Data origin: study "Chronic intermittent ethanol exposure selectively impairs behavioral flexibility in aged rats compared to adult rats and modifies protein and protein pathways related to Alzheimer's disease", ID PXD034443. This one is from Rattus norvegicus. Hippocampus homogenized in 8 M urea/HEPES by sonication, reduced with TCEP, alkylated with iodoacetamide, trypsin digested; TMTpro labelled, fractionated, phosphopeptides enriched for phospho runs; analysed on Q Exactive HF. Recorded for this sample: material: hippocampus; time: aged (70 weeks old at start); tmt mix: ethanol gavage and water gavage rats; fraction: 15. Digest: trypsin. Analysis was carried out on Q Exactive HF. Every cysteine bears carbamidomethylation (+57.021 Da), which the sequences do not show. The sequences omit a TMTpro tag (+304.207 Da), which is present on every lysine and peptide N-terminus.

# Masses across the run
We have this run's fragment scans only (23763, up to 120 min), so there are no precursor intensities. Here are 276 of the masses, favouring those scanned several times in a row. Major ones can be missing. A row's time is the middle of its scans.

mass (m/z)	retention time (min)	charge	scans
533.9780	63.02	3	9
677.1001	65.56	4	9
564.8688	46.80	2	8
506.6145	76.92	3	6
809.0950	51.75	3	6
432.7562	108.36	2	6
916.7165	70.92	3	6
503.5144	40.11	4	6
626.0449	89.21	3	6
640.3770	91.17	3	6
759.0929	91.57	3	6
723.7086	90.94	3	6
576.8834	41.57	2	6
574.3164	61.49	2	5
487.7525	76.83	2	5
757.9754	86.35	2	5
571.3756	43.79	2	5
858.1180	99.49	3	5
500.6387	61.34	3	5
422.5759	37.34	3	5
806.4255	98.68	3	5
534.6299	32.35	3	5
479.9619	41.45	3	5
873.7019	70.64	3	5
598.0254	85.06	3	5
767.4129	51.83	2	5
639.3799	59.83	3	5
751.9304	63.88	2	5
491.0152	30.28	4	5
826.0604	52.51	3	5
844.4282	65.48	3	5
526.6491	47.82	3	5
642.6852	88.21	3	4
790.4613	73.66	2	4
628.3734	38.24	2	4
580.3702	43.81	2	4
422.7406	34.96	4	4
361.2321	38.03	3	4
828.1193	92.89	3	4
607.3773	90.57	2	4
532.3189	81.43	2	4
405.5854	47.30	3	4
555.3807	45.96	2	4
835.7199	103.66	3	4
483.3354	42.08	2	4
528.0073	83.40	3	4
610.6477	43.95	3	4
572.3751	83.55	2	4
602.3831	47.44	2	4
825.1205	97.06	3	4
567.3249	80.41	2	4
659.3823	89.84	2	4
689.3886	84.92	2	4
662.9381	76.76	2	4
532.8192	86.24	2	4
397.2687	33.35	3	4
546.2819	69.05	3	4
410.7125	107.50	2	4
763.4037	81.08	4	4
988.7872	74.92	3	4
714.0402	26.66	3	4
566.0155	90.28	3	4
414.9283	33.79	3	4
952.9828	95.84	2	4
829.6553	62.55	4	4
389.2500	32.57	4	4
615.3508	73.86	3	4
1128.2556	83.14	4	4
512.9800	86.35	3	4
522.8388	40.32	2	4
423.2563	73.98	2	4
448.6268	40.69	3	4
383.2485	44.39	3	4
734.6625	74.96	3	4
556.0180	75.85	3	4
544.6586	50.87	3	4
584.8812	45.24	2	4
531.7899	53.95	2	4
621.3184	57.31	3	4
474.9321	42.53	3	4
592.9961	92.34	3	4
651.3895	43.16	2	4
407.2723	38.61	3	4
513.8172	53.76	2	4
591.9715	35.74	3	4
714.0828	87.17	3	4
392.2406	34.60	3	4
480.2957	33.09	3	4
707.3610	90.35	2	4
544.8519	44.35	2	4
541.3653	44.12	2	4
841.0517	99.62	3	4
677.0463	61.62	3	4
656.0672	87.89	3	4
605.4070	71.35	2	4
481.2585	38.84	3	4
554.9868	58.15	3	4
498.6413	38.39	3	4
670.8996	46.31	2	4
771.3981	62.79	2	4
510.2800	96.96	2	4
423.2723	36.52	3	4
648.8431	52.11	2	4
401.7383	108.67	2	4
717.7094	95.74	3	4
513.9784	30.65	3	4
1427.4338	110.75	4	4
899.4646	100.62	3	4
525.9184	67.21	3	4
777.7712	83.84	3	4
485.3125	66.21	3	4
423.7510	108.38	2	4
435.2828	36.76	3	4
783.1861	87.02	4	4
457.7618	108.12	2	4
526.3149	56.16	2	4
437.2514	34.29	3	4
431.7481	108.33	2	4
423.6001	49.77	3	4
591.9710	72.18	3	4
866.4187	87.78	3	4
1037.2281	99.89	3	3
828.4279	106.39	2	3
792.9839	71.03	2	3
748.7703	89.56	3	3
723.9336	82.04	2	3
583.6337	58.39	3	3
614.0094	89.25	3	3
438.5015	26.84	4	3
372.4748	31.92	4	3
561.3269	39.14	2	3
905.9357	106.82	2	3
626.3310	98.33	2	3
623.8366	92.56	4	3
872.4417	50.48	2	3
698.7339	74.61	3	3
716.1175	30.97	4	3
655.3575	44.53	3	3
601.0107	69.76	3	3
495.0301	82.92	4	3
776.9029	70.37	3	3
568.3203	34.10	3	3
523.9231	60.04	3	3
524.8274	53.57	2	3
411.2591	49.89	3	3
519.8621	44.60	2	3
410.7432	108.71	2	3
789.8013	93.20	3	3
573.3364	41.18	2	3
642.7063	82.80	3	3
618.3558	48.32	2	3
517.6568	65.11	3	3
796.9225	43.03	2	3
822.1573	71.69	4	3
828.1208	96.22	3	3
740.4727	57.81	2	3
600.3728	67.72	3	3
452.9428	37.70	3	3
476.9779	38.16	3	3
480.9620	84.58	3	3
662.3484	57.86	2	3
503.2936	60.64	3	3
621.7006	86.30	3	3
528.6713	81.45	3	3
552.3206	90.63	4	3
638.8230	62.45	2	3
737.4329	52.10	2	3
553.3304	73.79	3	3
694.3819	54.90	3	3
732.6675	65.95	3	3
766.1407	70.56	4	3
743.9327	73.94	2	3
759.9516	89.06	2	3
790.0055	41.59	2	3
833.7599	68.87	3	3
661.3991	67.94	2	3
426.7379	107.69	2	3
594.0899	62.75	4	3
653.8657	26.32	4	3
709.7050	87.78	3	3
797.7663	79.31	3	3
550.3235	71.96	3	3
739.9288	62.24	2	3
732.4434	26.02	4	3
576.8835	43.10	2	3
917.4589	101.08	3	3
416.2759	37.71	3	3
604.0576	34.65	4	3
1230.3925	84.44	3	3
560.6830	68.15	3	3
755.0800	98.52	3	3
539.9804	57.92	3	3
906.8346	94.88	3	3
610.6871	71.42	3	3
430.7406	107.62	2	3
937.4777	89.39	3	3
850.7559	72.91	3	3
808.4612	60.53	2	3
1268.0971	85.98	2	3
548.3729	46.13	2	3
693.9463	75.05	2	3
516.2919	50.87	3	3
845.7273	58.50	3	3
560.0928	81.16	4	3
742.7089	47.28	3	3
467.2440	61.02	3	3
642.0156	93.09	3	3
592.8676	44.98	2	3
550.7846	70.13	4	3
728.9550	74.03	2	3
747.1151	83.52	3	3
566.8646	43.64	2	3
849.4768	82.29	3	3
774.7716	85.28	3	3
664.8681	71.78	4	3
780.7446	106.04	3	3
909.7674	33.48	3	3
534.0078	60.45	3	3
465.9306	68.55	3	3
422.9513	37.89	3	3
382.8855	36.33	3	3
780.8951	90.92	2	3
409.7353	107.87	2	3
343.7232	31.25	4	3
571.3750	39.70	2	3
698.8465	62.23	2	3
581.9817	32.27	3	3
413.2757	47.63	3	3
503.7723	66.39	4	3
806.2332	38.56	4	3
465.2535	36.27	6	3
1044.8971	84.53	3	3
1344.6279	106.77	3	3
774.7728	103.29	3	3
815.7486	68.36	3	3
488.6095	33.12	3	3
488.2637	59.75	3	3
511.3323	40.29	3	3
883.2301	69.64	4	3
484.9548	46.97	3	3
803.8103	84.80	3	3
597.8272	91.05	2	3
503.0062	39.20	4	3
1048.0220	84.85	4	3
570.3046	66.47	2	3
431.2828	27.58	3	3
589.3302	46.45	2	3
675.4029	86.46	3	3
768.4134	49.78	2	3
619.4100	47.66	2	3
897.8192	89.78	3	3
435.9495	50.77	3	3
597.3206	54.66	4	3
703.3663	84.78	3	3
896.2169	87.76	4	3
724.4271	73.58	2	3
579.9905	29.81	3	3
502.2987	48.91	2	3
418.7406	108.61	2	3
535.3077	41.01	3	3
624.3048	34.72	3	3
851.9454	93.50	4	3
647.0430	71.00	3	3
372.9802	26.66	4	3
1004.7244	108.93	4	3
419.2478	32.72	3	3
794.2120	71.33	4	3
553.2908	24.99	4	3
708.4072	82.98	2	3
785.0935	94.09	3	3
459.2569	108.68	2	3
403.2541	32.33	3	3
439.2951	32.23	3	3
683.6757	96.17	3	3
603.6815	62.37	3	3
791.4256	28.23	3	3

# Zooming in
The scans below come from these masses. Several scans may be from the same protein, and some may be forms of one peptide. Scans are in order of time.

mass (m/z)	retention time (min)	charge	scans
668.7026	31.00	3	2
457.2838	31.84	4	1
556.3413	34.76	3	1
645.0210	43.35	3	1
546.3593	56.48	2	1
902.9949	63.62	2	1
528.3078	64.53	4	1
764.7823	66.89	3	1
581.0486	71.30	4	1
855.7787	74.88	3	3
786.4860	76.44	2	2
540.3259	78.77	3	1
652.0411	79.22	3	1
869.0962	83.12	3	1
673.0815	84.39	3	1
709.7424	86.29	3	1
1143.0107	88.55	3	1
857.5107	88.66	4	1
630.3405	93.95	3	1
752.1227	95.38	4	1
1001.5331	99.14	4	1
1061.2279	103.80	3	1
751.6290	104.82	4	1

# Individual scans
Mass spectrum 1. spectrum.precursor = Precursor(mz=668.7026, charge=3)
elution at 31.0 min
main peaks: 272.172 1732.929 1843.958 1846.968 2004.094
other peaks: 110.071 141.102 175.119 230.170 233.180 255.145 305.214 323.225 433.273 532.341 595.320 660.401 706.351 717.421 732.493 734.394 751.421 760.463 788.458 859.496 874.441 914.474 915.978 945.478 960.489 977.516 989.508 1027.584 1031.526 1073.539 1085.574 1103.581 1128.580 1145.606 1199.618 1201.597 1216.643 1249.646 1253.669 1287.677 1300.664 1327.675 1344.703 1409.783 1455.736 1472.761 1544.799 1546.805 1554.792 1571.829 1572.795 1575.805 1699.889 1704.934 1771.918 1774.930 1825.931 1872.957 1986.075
Assignments: 175.12 -> y1, 255.15 -> y2-NH3, 272.17 -> y2, 305.21 -> cleaved tag, 433.27 -> b1, 532.34 -> b2, 595.32 -> y5, 660.40 -> b3, 706.35 -> int(PERPPE), 717.42 -> b4, 734.39 -> y6-NH3, 751.42 -> y6, 760.46 -> a5, 788.46 -> b5, 859.50 -> b6, 960.49 -> y8-NH3, 977.52 -> y8, 1027.58 -> b8, 1031.53 -> y9-NH3, 1128.58 -> y10-NH3, 1145.61 -> y10, 1199.62 -> y11-NH3, 1216.64 -> y11, 1287.68 -> y12, 1327.68 -> y13-NH3, 1344.70 -> y13, 1409.78 -> b11, 1455.74 -> y14-NH3, 1472.76 -> y14, 1554.79 -> y15-NH3, 1571.83 -> y15, 1704.93 -> a14, 1732.93 -> b14, 2004.09 -> prec
Candidate: QVQGAAPAPERPPEPR
ID confidence: near certain, 99%
Lower-ranked matches: none close
Source protein: Rho GTPase activating protein 32 (Arhgap32, A0ABK0LN08)

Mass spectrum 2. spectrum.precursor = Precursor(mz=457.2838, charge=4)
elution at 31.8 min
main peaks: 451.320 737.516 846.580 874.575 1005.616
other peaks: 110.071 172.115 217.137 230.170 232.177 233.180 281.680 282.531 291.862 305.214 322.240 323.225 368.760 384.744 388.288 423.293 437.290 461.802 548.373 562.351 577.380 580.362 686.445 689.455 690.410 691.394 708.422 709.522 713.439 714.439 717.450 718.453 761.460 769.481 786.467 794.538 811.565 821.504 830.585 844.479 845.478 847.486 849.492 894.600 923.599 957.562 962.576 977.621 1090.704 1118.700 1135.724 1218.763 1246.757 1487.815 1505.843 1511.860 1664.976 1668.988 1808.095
Assignments: 110.07 -> imm. H, 281.68 -> y2-H2O(2+), 305.21 -> cleaved tag, 451.32 -> y1, 562.35 -> y2-H2O, 580.36 -> y2, 690.41 -> y3-H2O, 691.39 -> y3-NH3, 708.42 -> y3, 709.52 -> a1, 737.52 -> b1, 821.50 -> y4, 846.58 -> a2, 874.58 -> b2, 977.62 -> a3, 1005.62 -> b3, 1090.70 -> a4, 1118.70 -> b4, 1218.76 -> a5, 1246.76 -> b5
Candidate: KHMLQEK
ID confidence: near certain, 99%
Lower-ranked matches: none close
Source protein: Tyrosine-protein phosphatase non-receptor type 23 (Ptpn23, O88902)

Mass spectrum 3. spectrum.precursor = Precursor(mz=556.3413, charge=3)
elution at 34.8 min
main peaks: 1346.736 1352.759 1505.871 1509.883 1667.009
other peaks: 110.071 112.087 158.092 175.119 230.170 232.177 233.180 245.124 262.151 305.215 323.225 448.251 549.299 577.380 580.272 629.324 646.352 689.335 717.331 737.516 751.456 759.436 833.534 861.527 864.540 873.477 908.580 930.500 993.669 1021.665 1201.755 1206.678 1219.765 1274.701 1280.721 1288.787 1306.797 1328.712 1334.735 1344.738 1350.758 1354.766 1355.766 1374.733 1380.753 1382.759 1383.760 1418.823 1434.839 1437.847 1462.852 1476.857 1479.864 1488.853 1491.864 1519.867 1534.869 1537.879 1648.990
Assignments: 112.09 -> imm. R-NH3, 158.09 -> y1-NH3, 175.12 -> y1, 245.12 -> y2-NH3, 262.15 -> y2, 305.22 -> cleaved tag, 448.25 -> y4, 549.30 -> y5, 629.32 -> y6-NH3, 646.35 -> y6, 737.52 -> b1, 759.44 -> y7, 873.48 -> y8, 908.58 -> b3, 930.50 -> y9, 993.67 -> a4, 1021.67 -> b4, 1201.76 -> b6-H2O, 1219.77 -> b6, 1288.79 -> b7-H2O, 1306.80 -> b7, 1667.01 -> prec
Candidate: KGNLPTSVSR
ID confidence: very likely, 90%
Lower-ranked matches: none close
Source protein: Mitochondrial calcium uniporter regulator 1 (Mcur1, A0ABK0M9Y2)

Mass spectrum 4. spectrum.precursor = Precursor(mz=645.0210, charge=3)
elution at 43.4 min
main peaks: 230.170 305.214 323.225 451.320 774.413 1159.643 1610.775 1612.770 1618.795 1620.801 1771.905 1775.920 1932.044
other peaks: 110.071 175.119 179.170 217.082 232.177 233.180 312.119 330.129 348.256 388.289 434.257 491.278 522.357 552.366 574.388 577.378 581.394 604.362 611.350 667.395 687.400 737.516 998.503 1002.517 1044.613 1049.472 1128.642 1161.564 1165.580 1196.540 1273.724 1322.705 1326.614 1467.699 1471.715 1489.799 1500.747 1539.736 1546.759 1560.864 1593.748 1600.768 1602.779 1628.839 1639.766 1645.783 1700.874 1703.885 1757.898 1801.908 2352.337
Assignments: 305.21 -> cleaved tag, 451.32 -> y1, 611.35 -> y2, 737.52 -> b1, 774.41 -> y3, 1044.61 -> b3, 1049.47 -> y5, 1159.64 -> b4, 1196.54 -> y6, 1322.71 -> b5
Candidate: KFCDYCK
ID confidence: very likely, 90%
Lower-ranked matches: none close
Source protein: WW domain-binding protein 4 (Wbp4, Q5HZF2)

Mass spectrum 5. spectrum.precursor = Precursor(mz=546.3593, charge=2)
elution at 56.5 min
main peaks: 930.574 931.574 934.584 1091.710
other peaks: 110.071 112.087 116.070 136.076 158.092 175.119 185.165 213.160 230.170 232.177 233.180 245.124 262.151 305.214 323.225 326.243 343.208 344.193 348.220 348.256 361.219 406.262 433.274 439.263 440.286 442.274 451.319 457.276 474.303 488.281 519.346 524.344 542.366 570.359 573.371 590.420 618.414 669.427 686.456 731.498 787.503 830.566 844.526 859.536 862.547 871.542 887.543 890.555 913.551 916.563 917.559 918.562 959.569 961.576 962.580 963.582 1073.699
Assignments: 112.09 -> imm. R-NH3, 158.09 -> y1-NH3, 175.12 -> y1, 245.12 -> y2-NH3, 262.15 -> y2, 305.21 -> cleaved tag, 343.21 -> y3-H2O, 344.19 -> y3-NH3, 361.22 -> y3, 406.26 -> b1, 457.28 -> y4-NH3, 474.30 -> y4, 519.35 -> b2, 573.37 -> y5, 590.42 -> a3, 618.41 -> b3, 669.43 -> y6-NH3, 686.46 -> y6, 731.50 -> b4, 830.57 -> b5, 1091.71 -> prec
Candidate: TLVLVSR
ID confidence: near certain, 99%
Lower-ranked matches: none close
Source protein: SET binding factor 1 (Sbf1, M0RAP5)

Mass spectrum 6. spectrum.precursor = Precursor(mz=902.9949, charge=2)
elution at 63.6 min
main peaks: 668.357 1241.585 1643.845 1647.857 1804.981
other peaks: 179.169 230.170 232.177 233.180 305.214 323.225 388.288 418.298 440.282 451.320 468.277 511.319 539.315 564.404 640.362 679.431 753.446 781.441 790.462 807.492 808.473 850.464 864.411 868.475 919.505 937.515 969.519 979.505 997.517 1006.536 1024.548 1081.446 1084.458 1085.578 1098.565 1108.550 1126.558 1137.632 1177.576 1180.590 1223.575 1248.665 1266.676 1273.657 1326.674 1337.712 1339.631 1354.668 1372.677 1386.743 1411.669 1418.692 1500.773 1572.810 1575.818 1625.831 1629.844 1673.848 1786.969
Assignments: 305.21 -> cleaved tag, 440.28 -> a1, 451.32 -> y1, 468.28 -> b1, 511.32 -> a2, 539.32 -> b2, 564.40 -> y2, 640.36 -> a3, 668.36 -> b3, 679.43 -> y3, 753.45 -> a4, 781.44 -> b4, 790.46 -> y4-H2O, 808.47 -> y4, 850.46 -> b5-H2O, 868.48 -> b5, 919.51 -> y5-H2O, 937.52 -> y5, 969.52 -> a6, 979.51 -> b6-H2O, 997.52 -> b6, 1006.54 -> y6-H2O, 1024.55 -> y6, 1098.57 -> a7, 1108.55 -> b7-H2O, 1126.56 -> b7, 1137.63 -> y7, 1223.58 -> b8-H2O, 1241.59 -> b8, 1248.67 -> y8-H2O, 1266.68 -> y8, 1326.67 -> a9, 1337.71 -> y9, 1354.67 -> b9, 1804.98 -> prec
Candidate: YAELSEEDLK
ID confidence: near certain, 99%
Lower-ranked matches: none close
Source protein: NAD kinase 2, mitochondrial (Nadk2, Q1HCL7)

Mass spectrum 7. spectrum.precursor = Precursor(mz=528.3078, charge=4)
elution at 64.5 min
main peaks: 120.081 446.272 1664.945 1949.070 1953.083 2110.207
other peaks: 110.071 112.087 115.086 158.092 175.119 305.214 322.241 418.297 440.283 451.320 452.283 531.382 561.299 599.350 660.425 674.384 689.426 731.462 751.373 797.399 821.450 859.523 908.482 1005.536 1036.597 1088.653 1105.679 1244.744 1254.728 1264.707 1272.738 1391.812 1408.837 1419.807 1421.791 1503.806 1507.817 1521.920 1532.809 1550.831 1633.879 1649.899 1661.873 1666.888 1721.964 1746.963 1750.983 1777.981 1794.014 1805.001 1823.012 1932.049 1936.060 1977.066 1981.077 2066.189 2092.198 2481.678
Assignments: 112.09 -> imm. R-NH3, 120.08 -> imm. F, 158.09 -> y1-NH3, 175.12 -> y1, 305.21 -> cleaved tag, 446.27 -> y4, 561.30 -> y5, 674.38 -> y6, 689.43 -> b3, 821.45 -> y7, 908.48 -> y8, 1005.54 -> y9, 1088.65 -> b6-NH3, 1105.68 -> b6, 1272.74 -> b8-NH3, 1419.81 -> b9-NH3, 1421.79 -> y12, 1532.81 -> y13-H2O, 1550.83 -> y13, 1649.90 -> y14, 1664.95 -> b11, 1721.96 -> b12, 1805.00 -> b13-H2O, 1823.01 -> b13, 2110.21 -> prec
Candidate: RVEFLRPSFIDGTIR
ID confidence: near certain, 99%
Lower-ranked matches: none close
Source protein: Nectin-1 (Nectin1, A6J3U6)

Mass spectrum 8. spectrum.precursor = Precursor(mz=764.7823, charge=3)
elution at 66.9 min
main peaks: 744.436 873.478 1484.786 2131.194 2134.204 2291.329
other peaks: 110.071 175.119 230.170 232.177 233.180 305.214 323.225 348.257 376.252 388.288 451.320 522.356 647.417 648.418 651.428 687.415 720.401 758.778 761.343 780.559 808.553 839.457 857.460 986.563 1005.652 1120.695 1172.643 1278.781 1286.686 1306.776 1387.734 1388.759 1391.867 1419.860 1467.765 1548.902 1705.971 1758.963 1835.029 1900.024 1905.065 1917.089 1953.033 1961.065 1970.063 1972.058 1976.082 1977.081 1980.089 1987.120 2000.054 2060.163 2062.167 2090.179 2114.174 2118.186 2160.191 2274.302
Assignments: 175.12 -> y1, 305.21 -> cleaved tag, 348.26 -> a1, 376.25 -> b1, 687.42 -> y6, 744.44 -> y7, 758.78 -> prec-H2O(3+), 780.56 -> a2, 808.55 -> b2, 873.48 -> y8, 986.56 -> y9, 1120.70 -> b5, 1172.64 -> y10, 1278.78 -> a6, 1286.69 -> y11, 1306.78 -> b6, 1387.73 -> y12, 1391.87 -> a7, 1419.86 -> b7, 1467.77 -> y13-NH3, 1484.79 -> y13, 1548.90 -> b8, 1835.03 -> b11, 1917.09 -> y14, 1987.12 -> b13-H2O
Candidate: AKPTNWIEGTQAVLR
ID confidence: near certain, 99%
Lower-ranked matches: none close
Source protein: Nectin-1 (Nectin1, A6J3U6)

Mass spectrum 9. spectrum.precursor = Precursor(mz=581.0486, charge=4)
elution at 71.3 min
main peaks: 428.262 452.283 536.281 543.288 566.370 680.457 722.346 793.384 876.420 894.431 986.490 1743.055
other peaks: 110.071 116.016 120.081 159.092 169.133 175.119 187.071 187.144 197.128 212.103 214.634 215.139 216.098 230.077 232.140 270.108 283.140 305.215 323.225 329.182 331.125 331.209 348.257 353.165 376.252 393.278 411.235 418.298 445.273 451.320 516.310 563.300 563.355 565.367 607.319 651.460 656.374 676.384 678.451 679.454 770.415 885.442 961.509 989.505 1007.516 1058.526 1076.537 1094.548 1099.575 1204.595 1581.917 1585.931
Assignments: 169.13 -> int(PV-CO), 175.12 -> y1, 187.07 -> int(AD), 187.14 -> int(TL-CO), 197.13 -> int(PV), 214.63 -> y4(2+), 215.14 -> int(TL), 216.10 -> int(SQ), 230.08 -> int(N[Deamidated]N), 232.14 -> y2, 305.22 -> cleaved tag, 329.18 -> int(LSQ), 331.13 -> int(TN[Deamidated]N), 331.21 -> y3, 348.26 -> a1, 376.25 -> b1, 411.24 -> y4-NH3, 428.26 -> y4, 536.28 -> b2, 543.29 -> y5, 607.32 -> b3, 656.37 -> y6, 722.35 -> b4, 770.42 -> y7, 793.38 -> b5, 876.42 -> b6-H2O, 885.44 -> y8, 894.43 -> b6, 986.49 -> y9, 989.51 -> b7-H2O, 1007.52 -> b7, 1076.54 -> b8-H2O, 1094.55 -> b8, 1099.58 -> y10, 1204.60 -> b9-H2O
Candidate: ACADATLSQITN[Deamidated]NIDPVGR
ID confidence: near certain, 98%
Lower-ranked matches: none close
Source protein: Guanine nucleotide-binding protein G(I)/G(S)/G(T) subunit beta-1 (Gnb1, P54311)

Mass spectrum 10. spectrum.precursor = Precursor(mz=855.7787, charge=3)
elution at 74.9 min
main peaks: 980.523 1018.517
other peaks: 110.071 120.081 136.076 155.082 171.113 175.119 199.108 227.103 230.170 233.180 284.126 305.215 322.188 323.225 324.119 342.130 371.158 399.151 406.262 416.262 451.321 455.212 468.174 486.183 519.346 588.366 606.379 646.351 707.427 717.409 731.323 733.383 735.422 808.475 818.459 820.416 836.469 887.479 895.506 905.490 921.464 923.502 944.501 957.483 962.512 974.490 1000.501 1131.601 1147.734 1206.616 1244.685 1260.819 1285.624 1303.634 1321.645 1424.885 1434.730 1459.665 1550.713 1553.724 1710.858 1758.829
Assignments: 155.08 -> int(GP), 171.11 -> int(PT-CO), 175.12 -> y1, 199.11 -> int(PT), 227.10 -> int(PE), 284.13 -> int(GPE), 305.22 -> cleaved tag, 324.12 -> int(PED-H2O), 342.13 -> int(PED), 371.16 -> int(SGPE), 399.15 -> int(GPED), 406.26 -> b1, 416.26 -> y3, 455.21 -> int(PEDL), 519.35 -> b2, 588.37 -> b3-H2O, 606.38 -> b3, 646.35 -> y5, 707.43 -> a4, 717.41 -> b4-H2O, 733.38 -> y6, 735.42 -> b4, 808.48 -> a5, 818.46 -> b5-H2O, 820.42 -> y7, 836.47 -> b5, 895.51 -> a6, 905.49 -> b6-H2O, 921.46 -> y8, 923.50 -> b6, 962.51 -> b7-H2O, 980.52 -> b7, 1000.50 -> y9-H2O, 1018.52 -> y9, 1131.60 -> y10, 1206.62 -> b9, 1244.69 -> y11, 1303.63 -> b10-H2O, 1321.65 -> b10, 1434.73 -> b11
Candidate: TLSETSGPEDLIPTSSTEQLR
ID confidence: near certain, 99%
Lower-ranked matches: none close
Source protein: Dual E2 ubiquitin-conjugating enzyme/E3 ubiquitin-protein ligase BIRC6 (Birc6, A0A0G2JZ53)

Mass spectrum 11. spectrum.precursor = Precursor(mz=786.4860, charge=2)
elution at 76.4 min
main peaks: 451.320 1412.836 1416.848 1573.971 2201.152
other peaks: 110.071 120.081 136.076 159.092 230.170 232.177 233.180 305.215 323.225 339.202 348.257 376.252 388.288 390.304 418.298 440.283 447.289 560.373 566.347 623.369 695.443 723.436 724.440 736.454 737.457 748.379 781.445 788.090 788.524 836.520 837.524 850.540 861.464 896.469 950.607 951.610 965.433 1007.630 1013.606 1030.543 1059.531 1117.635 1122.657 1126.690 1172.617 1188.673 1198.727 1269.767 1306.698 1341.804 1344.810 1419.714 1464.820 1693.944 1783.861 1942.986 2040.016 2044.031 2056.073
Assignments: 136.08 -> imm. Y, 305.22 -> cleaved tag, 348.26 -> a1, 376.25 -> b1, 447.29 -> b2, 451.32 -> y1, 560.37 -> b3, 566.35 -> y2, 623.37 -> y3, 695.44 -> a4, 723.44 -> b4, 736.45 -> y4, 836.52 -> b5
Candidate: AALYIIGDK
ID confidence: near certain, 99%
Lower-ranked matches: none close
Source protein: SET binding factor 1 (Sbf1, M0RAP5)

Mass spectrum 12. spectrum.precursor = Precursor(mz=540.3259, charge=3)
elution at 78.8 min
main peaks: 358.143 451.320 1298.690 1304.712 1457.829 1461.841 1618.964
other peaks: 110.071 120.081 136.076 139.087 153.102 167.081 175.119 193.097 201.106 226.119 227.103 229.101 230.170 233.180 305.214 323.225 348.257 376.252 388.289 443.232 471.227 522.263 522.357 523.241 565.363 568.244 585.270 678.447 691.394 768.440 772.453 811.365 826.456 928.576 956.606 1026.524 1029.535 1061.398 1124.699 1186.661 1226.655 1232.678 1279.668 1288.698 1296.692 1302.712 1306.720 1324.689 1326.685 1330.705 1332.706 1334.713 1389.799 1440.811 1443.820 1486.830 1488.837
Assignments: no assignments
Candidate: not identified

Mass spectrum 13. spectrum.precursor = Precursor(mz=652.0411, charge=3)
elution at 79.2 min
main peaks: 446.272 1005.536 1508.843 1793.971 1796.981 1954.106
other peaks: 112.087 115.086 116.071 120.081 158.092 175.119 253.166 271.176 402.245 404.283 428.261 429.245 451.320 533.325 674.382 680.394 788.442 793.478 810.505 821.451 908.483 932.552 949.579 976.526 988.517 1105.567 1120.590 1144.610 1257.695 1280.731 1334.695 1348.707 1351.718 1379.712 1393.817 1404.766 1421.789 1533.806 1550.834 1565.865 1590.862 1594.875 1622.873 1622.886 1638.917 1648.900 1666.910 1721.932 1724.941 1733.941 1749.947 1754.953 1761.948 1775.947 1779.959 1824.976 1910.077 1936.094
Against scan 7, this peptide measures about 156.10 Da lighter. Shared peaks include that scan's y1, y4, y6, y7, y8, y9, y12 and y13. Shifted by that mass: scan 7's b3 to 533.33 (b2 here), b6 to 949.58 (b5 here), b11 to 1508.84 (b10 here), b12 to 1565.87 (b11 here), b13 to 1666.91 (b12 here).
Assignments: 112.09 -> imm. R-NH3, 120.08 -> imm. F, 158.09 -> y1-NH3, 175.12 -> y1, 271.18 -> y2-NH3, 404.28 -> b1, 428.26 -> y4-H2O, 429.25 -> y4-NH3, 446.27 -> y4, 533.33 -> b2, 674.38 -> y6, 680.39 -> b3, 793.48 -> b4, 821.45 -> y7, 908.48 -> y8, 932.55 -> b5-NH3, 949.58 -> b5, 988.52 -> y9-NH3, 1005.54 -> y9, 1144.61 -> y10-NH3, 1257.70 -> y11-NH3, 1280.73 -> b8, 1393.82 -> b9, 1404.77 -> y12-NH3, 1421.79 -> y12, 1508.84 -> b10, 1533.81 -> y13-NH3, 1550.83 -> y13, 1565.87 -> b11, 1638.92 -> a12, 1648.90 -> b12-H2O, 1666.91 -> b12, 1954.11 -> prec
Candidate: VEFLRPSFIDGTIR
ID confidence: near certain, 99%
Lower-ranked matches: none close
Source protein: Nectin-1 (Nectin1, A6J3U6)

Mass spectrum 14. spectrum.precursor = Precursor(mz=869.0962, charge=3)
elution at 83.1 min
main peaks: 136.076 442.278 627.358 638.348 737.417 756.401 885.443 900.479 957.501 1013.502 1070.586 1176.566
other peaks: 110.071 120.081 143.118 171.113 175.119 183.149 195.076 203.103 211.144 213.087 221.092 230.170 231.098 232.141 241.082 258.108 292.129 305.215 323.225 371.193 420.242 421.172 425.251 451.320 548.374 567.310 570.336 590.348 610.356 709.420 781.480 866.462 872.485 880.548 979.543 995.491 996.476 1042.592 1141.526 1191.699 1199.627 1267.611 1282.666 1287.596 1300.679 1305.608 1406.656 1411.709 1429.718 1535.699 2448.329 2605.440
Assignments: 120.08 -> imm. F, 136.08 -> imm. Y, 143.12 -> int(AV-CO), 171.11 -> int(AV), 175.12 -> y1, 183.15 -> int(PL-CO), 203.10 -> int(ET-CO), 211.14 -> int(PL), 213.09 -> int(ET-H2O), 221.09 -> int(YG), 231.10 -> int(ET), 232.14 -> y2, 258.11 -> int(QE), 292.13 -> int(YQ), 305.22 -> cleaved tag, 420.24 -> b1, 421.17 -> int(EYQ), 425.25 -> y4-NH3, 442.28 -> y4, 567.31 -> b2, 570.34 -> y5, 610.36 -> a3, 627.36 -> y6, 638.35 -> b3, 709.42 -> a4, 737.42 -> b4, 756.40 -> y7, 872.49 -> a5, 885.44 -> y8, 900.48 -> b5, 957.50 -> b6, 995.49 -> y9-H2O, 996.48 -> y9-NH3, 1013.50 -> y9, 1042.59 -> a7, 1070.59 -> b7, 1176.57 -> y10, 1199.63 -> b8, 1282.67 -> b9-H2O, 1287.60 -> y11-H2O, 1300.68 -> b9, 1305.61 -> y11, 1406.66 -> y12, 1411.71 -> b10-H2O, 1429.72 -> b10, 1535.70 -> y13
Candidate: DFAVYGLETEYQEEGQPLGR
ID confidence: near certain, 99%
Lower-ranked matches: none close
Source protein: Sad1 and UNC84 domain containing 1 (Sun1, A0A8I6A5F2)

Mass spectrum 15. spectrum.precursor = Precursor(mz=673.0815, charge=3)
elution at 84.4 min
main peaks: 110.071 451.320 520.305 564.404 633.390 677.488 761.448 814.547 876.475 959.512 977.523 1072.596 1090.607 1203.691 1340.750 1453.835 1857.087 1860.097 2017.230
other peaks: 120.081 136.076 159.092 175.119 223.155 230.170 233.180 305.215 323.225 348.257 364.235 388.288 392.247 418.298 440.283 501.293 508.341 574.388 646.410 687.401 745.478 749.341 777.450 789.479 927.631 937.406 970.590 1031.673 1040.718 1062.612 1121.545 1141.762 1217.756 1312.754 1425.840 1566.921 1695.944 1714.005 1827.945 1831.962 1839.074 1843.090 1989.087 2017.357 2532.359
Assignments: 110.07 -> imm. H, 305.22 -> cleaved tag, 364.24 -> int(LIH), 392.25 -> b1, 451.32 -> y1, 520.31 -> b2, 564.40 -> y2, 633.39 -> b3, 677.49 -> y3, 761.45 -> b4, 814.55 -> y4, 876.48 -> b5, 927.63 -> y5, 959.51 -> b6-H2O, 977.52 -> b6, 1040.72 -> y6, 1062.61 -> a7, 1072.60 -> b7-H2O, 1090.61 -> b7, 1141.76 -> y7, 1203.69 -> b8, 1312.75 -> a9, 1340.75 -> b9, 1425.84 -> a10, 1453.84 -> b10, 1566.92 -> b11, 2017.23 -> prec
Candidate: SQLQDTLIHLIK
ID confidence: near certain, 99%
Lower-ranked matches: none close
Source protein: 5'-(N(7)-methylguanosine 5'-triphospho)-[mRNA] hydrolase (Dcp1a, D4AE80)

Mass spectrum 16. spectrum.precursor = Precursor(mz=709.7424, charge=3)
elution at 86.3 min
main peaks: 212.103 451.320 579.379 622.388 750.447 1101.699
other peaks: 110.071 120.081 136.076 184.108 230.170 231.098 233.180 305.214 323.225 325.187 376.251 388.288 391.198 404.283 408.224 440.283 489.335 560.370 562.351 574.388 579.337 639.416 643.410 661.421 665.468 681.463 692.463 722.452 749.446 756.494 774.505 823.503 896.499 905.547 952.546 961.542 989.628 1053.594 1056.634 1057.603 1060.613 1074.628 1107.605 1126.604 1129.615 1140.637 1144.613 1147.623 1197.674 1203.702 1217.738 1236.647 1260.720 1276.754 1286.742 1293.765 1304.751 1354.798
Assignments: 120.08 -> imm. F, 184.11 -> int(PN-CO), 212.10 -> int(PN), 231.10 -> int(TE), 305.21 -> cleaved tag, 325.19 -> int(PNL), 404.28 -> b1, 451.32 -> y1, 562.35 -> y2-NH3, 579.38 -> y2, 622.39 -> b3, 692.46 -> y3, 722.45 -> a4, 750.45 -> b4, 823.50 -> y4, 952.55 -> y5, 961.54 -> b6, 1053.59 -> y6, 1057.60 -> b7-NH3, 1074.63 -> b7
Candidate: VFAQPNLTEMIQK
ID confidence: near certain, 99%
Lower-ranked matches: none close
Source protein: Sphingomyelin phosphodiesterase 4 (Smpd4, A0A8I6B4V4)

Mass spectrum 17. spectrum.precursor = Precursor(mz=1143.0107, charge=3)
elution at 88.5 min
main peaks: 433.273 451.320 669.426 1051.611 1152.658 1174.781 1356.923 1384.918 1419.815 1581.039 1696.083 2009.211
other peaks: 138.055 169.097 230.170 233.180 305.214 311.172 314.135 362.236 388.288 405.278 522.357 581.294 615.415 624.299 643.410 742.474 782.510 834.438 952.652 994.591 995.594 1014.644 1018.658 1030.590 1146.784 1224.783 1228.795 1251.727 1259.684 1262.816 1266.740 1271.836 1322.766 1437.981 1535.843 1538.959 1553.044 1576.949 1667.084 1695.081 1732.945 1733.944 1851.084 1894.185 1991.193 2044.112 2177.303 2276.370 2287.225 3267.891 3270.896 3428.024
Assignments: 169.10 -> int(AP), 305.21 -> cleaved tag, 311.17 -> int(PVN), 314.14 -> int(PTD), 362.24 -> b1, 405.28 -> a2, 433.27 -> b2, 451.32 -> y1, 522.36 -> y2, 581.29 -> int(PTDPAV), 615.42 -> a4, 624.30 -> int(PVNPTD), 643.41 -> b4, 669.43 -> y3, 742.47 -> b5, 782.51 -> y4, 952.65 -> int(PLVKPL), 994.59 -> y6, 995.59 -> b14-H2O(2+), 1051.61 -> y7, 1146.78 -> a6, 1152.66 -> y8, 1174.78 -> b6, 1251.73 -> y9, 1271.84 -> b7, 1322.77 -> y10, 1356.92 -> a8, 1384.92 -> b8, 1419.82 -> y11, 1553.04 -> a10, 1581.04 -> b10, 1667.08 -> a11, 1695.08 -> b11, 1732.95 -> y14, 1991.19 -> b14-NH3
Candidate: GAPLVKPLPVNPTDPAVTGPDIFAK
ID confidence: near certain, 99%
Lower-ranked matches: none close
Source protein: Tyrosine-protein phosphatase non-receptor type 23 (Ptpn23, O88902)

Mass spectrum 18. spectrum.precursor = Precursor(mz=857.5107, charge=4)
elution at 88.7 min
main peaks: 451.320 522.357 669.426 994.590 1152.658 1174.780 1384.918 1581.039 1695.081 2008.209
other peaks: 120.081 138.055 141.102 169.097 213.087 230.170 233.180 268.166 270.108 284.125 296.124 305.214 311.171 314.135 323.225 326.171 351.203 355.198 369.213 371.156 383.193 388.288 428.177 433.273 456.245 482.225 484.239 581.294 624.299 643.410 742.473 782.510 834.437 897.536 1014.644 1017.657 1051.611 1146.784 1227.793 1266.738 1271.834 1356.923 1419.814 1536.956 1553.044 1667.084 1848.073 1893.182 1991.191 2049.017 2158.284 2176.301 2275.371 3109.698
The same neutral mass as scan 17, in a different charge state and at about the same time. Recurring here: scan 17's y1, y2, y3, y4, y6, y7, y8 and y11.
Assignments: 120.08 -> imm. F, 141.10 -> int(AP-CO), 169.10 -> int(AP), 213.09 -> int(DP), 268.17 -> int(PAV), 270.11 -> int(GPD), 284.13 -> int(DPA), 296.12 -> int(PTD-H2O), 305.21 -> cleaved tag, 311.17 -> int(PVN), 314.14 -> int(PTD), 326.17 -> int(PDI), 355.20 -> int(VTGP), 369.21 -> int(PAVT), 371.16 -> int(TGPD), 383.19 -> int(DPAV), 428.18 -> int(NPTD), 433.27 -> b2, 451.32 -> y1, 482.23 -> int(PTDPA), 522.36 -> y2, 581.29 -> int(PTDPAV), 624.30 -> int(PVNPTD), 643.41 -> b4, 669.43 -> y3, 742.47 -> b5, 782.51 -> y4, 897.54 -> y5, 994.59 -> y6, 1051.61 -> y7, 1146.78 -> a6, 1152.66 -> y8, 1174.78 -> b6, 1271.83 -> b7, 1356.92 -> a8, 1384.92 -> b8, 1419.81 -> y11, 1553.04 -> a10, 1581.04 -> b10, 1667.08 -> a11, 1695.08 -> b11, 1893.18 -> b13, 1991.19 -> b14-NH3, 2008.21 -> b14, 2158.28 -> b16-H2O, 2176.30 -> b16, 2275.37 -> b17
Candidate: GAPLVKPLPVNPTDPAVTGPDIFAK
ID confidence: near certain, 99%
Lower-ranked matches: none close
Source protein: Tyrosine-protein phosphatase non-receptor type 23 (Ptpn23, O88902)

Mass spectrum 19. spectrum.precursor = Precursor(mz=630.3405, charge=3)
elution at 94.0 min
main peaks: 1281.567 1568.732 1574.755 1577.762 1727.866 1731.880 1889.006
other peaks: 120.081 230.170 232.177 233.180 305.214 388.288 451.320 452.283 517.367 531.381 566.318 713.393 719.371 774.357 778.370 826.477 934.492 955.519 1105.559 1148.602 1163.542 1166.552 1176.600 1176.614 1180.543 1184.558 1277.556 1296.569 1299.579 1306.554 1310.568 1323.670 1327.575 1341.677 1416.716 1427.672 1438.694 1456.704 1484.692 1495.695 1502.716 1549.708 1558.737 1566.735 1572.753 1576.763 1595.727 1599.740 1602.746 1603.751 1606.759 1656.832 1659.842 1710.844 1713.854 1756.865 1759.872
Assignments: no assignments
Candidate: no confident match

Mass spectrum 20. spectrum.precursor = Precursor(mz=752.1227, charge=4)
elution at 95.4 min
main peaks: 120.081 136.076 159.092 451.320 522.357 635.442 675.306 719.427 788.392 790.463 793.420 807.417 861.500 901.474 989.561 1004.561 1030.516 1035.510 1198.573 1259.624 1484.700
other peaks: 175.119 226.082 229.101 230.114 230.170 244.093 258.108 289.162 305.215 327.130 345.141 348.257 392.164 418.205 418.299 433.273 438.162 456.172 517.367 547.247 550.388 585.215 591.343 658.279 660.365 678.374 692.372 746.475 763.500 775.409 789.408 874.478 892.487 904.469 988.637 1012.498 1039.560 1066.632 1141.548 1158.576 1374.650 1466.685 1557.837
Assignments: 120.08 -> imm. F, 136.08 -> imm. Y, 159.09 -> imm. W, 229.10 -> int(PM), 230.11 -> int(ATG), 305.22 -> cleaved tag, 392.16 -> int(PMY), 433.27 -> b2, 451.32 -> y1, 522.36 -> y2, 591.34 -> b4, 635.44 -> y3, 660.37 -> b5-H2O, 678.37 -> b5, 746.48 -> y4-NH3, 763.50 -> y4, 789.41 -> b6-H2O, 807.42 -> b6, 904.47 -> b7, 1035.51 -> b8, 1198.57 -> b9
Candidate: GATGSEPMYWSSFMTSSMQLAK
ID confidence: near certain, 99%
Lower-ranked matches: none close
Source protein: Autophagy related 2B (Atg2b, F1MAF8)

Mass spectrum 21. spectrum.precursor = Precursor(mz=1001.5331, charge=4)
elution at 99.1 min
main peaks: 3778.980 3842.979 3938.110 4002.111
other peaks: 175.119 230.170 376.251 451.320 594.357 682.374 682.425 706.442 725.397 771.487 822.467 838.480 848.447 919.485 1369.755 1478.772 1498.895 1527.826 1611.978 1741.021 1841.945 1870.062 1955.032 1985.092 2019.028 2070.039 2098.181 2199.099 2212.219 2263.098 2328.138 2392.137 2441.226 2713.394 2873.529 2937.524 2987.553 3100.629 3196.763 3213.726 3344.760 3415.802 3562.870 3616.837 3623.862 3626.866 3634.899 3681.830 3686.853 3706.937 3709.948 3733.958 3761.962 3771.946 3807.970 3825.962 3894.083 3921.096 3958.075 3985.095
Assignments: 175.12 -> y1, 376.25 -> b1, 594.36 -> b3, 682.43 -> y6, 725.40 -> b4, 838.48 -> b5, 1369.76 -> y13, 1498.90 -> b8, 1611.98 -> b9, 1741.02 -> b10, 1841.95 -> y18-CH4SO, 1870.06 -> b11, 1955.03 -> y19-CH4SO, 1985.09 -> b12, 2019.03 -> y19, 2098.18 -> b13, 2199.10 -> y21-CH4SO, 2212.22 -> b14, 2263.10 -> y21, 2328.14 -> y22-CH4SO, 2392.14 -> y22, 2441.23 -> y23-CH4SO, 2873.53 -> y24-CH4SO, 2937.52 -> y24
Candidate: AFAMIIDKLEEDINSSM[Oxidation]TNSTAASRPPVTLR
ID confidence: very likely, 90%
Lower-ranked matches: none close
Source protein: Poly(rC) binding protein 1 (Pcbp1, A0A8I6AH91)

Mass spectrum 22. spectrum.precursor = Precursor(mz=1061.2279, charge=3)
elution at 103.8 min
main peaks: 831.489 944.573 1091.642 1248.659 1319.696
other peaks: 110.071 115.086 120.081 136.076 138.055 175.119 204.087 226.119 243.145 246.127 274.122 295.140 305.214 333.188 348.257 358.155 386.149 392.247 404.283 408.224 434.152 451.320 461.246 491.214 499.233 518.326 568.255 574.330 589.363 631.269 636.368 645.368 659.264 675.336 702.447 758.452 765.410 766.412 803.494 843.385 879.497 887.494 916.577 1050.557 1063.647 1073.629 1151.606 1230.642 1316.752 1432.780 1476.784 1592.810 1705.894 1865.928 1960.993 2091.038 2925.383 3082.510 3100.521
Assignments: 120.08 -> imm. F, 136.08 -> imm. Y, 175.12 -> y1, 226.12 -> int(PQ), 246.13 -> int(CL-CO), 274.12 -> int(CL), 305.21 -> cleaved tag, 333.19 -> y3, 386.15 -> int(PQC), 404.28 -> b1, 434.15 -> int(CLC), 461.25 -> y4, 491.21 -> int(PTYE), 499.23 -> int(PQCL), 518.33 -> b2, 574.33 -> y5, 589.36 -> b3, 645.37 -> y6, 659.26 -> int(PQCLC), 675.34 -> int(PTYELA), 702.45 -> b4, 758.45 -> y7, 803.49 -> a5, 831.49 -> b5, 887.49 -> y8, 916.58 -> a6, 944.57 -> b6, 1050.56 -> y9, 1063.65 -> a7, 1073.63 -> b7-H2O, 1091.64 -> b7, 1151.61 -> y10, 1230.64 -> y11-H2O, 1248.66 -> y11, 1316.75 -> b9, 1319.70 -> y12, 1432.78 -> y13, 1476.78 -> b10, 1592.81 -> y14, 1705.89 -> y15, 1865.93 -> y16, 2091.04 -> y18
Candidate: VNALELFPQCLCLAPTYELALQTGR
ID confidence: near certain, 99%
Lower-ranked matches: none close
Source protein: ATP-dependent RNA helicase DDX25 (Ddx25, Q9QY16)

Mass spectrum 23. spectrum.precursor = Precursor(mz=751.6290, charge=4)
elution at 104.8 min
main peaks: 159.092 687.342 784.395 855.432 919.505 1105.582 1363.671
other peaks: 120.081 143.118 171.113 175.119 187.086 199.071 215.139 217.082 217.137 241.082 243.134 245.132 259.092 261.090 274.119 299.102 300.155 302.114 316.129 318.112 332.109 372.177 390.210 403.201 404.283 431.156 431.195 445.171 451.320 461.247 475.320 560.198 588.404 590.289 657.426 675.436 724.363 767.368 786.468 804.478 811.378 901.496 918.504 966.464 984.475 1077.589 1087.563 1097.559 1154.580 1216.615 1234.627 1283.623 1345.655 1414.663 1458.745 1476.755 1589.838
Assignments: 143.12 -> int(GL-CO), 159.09 -> imm. W, 171.11 -> int(GL), 175.12 -> y1, 199.07 -> int(SE-H2O), 215.14 -> int(EI-CO), 217.08 -> int(SE), 217.14 -> int(LM-CO), 241.08 -> int(EE-H2O), 243.13 -> int(EI), 245.13 -> int(LM), 259.09 -> int(EE), 261.09 -> int(ME), 274.12 -> int(DW-CO), 300.16 -> int(EGL), 302.11 -> int(DW), 316.13 -> int(WE), 318.11 -> int(MEG), 332.11 -> int(SED), 372.18 -> int(EEI), 390.21 -> y4, 404.28 -> b1, 431.16 -> int(EDW), 431.20 -> int(LMEG), 445.17 -> int(WEE), 461.25 -> y5, 475.32 -> b2, 560.20 -> int(EDWE), 588.40 -> b3, 590.29 -> y6, 657.43 -> b4-H2O, 675.44 -> b4, 687.34 -> y7, 767.37 -> y8-NH3, 784.40 -> y8, 786.47 -> b5-H2O, 804.48 -> b5, 855.43 -> y9, 901.50 -> b6-H2O, 919.51 -> b6, 966.46 -> y10-H2O, 984.48 -> y10, 1077.59 -> a7, 1097.56 -> y11, 1105.58 -> b7, 1154.58 -> y12, 1216.62 -> b8-H2O, 1234.63 -> b8, 1283.62 -> y13, 1345.66 -> b9-H2O, 1363.67 -> b9, 1414.66 -> y14, 1458.75 -> b10-H2O, 1476.76 -> b10, 1589.84 -> b11
Candidate: VALSEDWEEILMEGLEAPPEAGSAR
ID confidence: near certain, 99%
Lower-ranked matches: none close
Source protein: RCG51505, isoform CRA_a (Palm3, A6IYB5)

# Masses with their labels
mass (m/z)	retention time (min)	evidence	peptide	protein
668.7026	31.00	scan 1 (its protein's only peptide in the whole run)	QVQGAAPAPERPPEPR	Arhgap32 (rests on one peptide)
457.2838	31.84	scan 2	KHMLQEK	Ptpn23
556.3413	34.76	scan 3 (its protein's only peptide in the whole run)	KGNLPTSVSR	Mcur1 (rests on one peptide)
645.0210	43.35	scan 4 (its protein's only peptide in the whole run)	KFCDYCK	Wbp4 (rests on one peptide)
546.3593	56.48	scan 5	TLVLVSR	Sbf1
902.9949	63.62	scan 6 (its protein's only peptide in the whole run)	YAELSEEDLK	Nadk2 (rests on one peptide)
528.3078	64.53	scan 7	RVEFLRPSFIDGTIR	Nectin1
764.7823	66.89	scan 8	AKPTNWIEGTQAVLR	Nectin1
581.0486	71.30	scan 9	ACADATLSQITN[Deamidated]NIDPVGR	Gnb1
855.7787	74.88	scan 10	TLSETSGPEDLIPTSSTEQLR	Birc6
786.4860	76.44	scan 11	AALYIIGDK	Sbf1
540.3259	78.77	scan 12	not assigned	-
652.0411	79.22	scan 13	VEFLRPSFIDGTIR	Nectin1
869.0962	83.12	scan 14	DFAVYGLETEYQEEGQPLGR	Sun1
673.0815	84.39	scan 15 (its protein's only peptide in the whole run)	SQLQDTLIHLIK	Dcp1a (rests on one peptide)
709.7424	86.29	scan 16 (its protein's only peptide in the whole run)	VFAQPNLTEMIQK	Smpd4 (rests on one peptide)
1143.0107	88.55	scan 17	GAPLVKPLPVNPTDPAVTGPDIFAK	Ptpn23
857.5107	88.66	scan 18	GAPLVKPLPVNPTDPAVTGPDIFAK	Ptpn23
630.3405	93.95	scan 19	not assigned	-
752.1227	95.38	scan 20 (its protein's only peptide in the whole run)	GATGSEPMYWSSFMTSSMQLAK	Atg2b (rests on one peptide)
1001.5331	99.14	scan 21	AFAMIIDKLEEDINSSM[Oxidation]TNSTAASRPPVTLR	Pcbp1
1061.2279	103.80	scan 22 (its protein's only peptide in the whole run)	VNALELFPQCLCLAPTYELALQTGR	Ddx25 (rests on one peptide)
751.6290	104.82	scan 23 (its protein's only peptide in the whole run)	VALSEDWEEILMEGLEAPPEAGSAR	Palm3 (rests on one peptide)

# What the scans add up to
- Scans 2, 17 and 18: 2 peptides of Tyrosine-protein phosphatase non-receptor type 23 (Ptpn23, O88902). These scans cover residues 160-184 and 1296-1302 of its 1499 residues.
- Scans 5 and 11: 2 peptides of SET binding factor 1 (Sbf1, M0RAP5). These scans cover residues 132-138 and 1350-1358 of its 1893 residues.
- Scans 7, 8 and 13: 3 peptides of Nectin-1 (Nectin1, A6J3U6). These scans cover residues 96-110 and 144-158 of its 515 residues.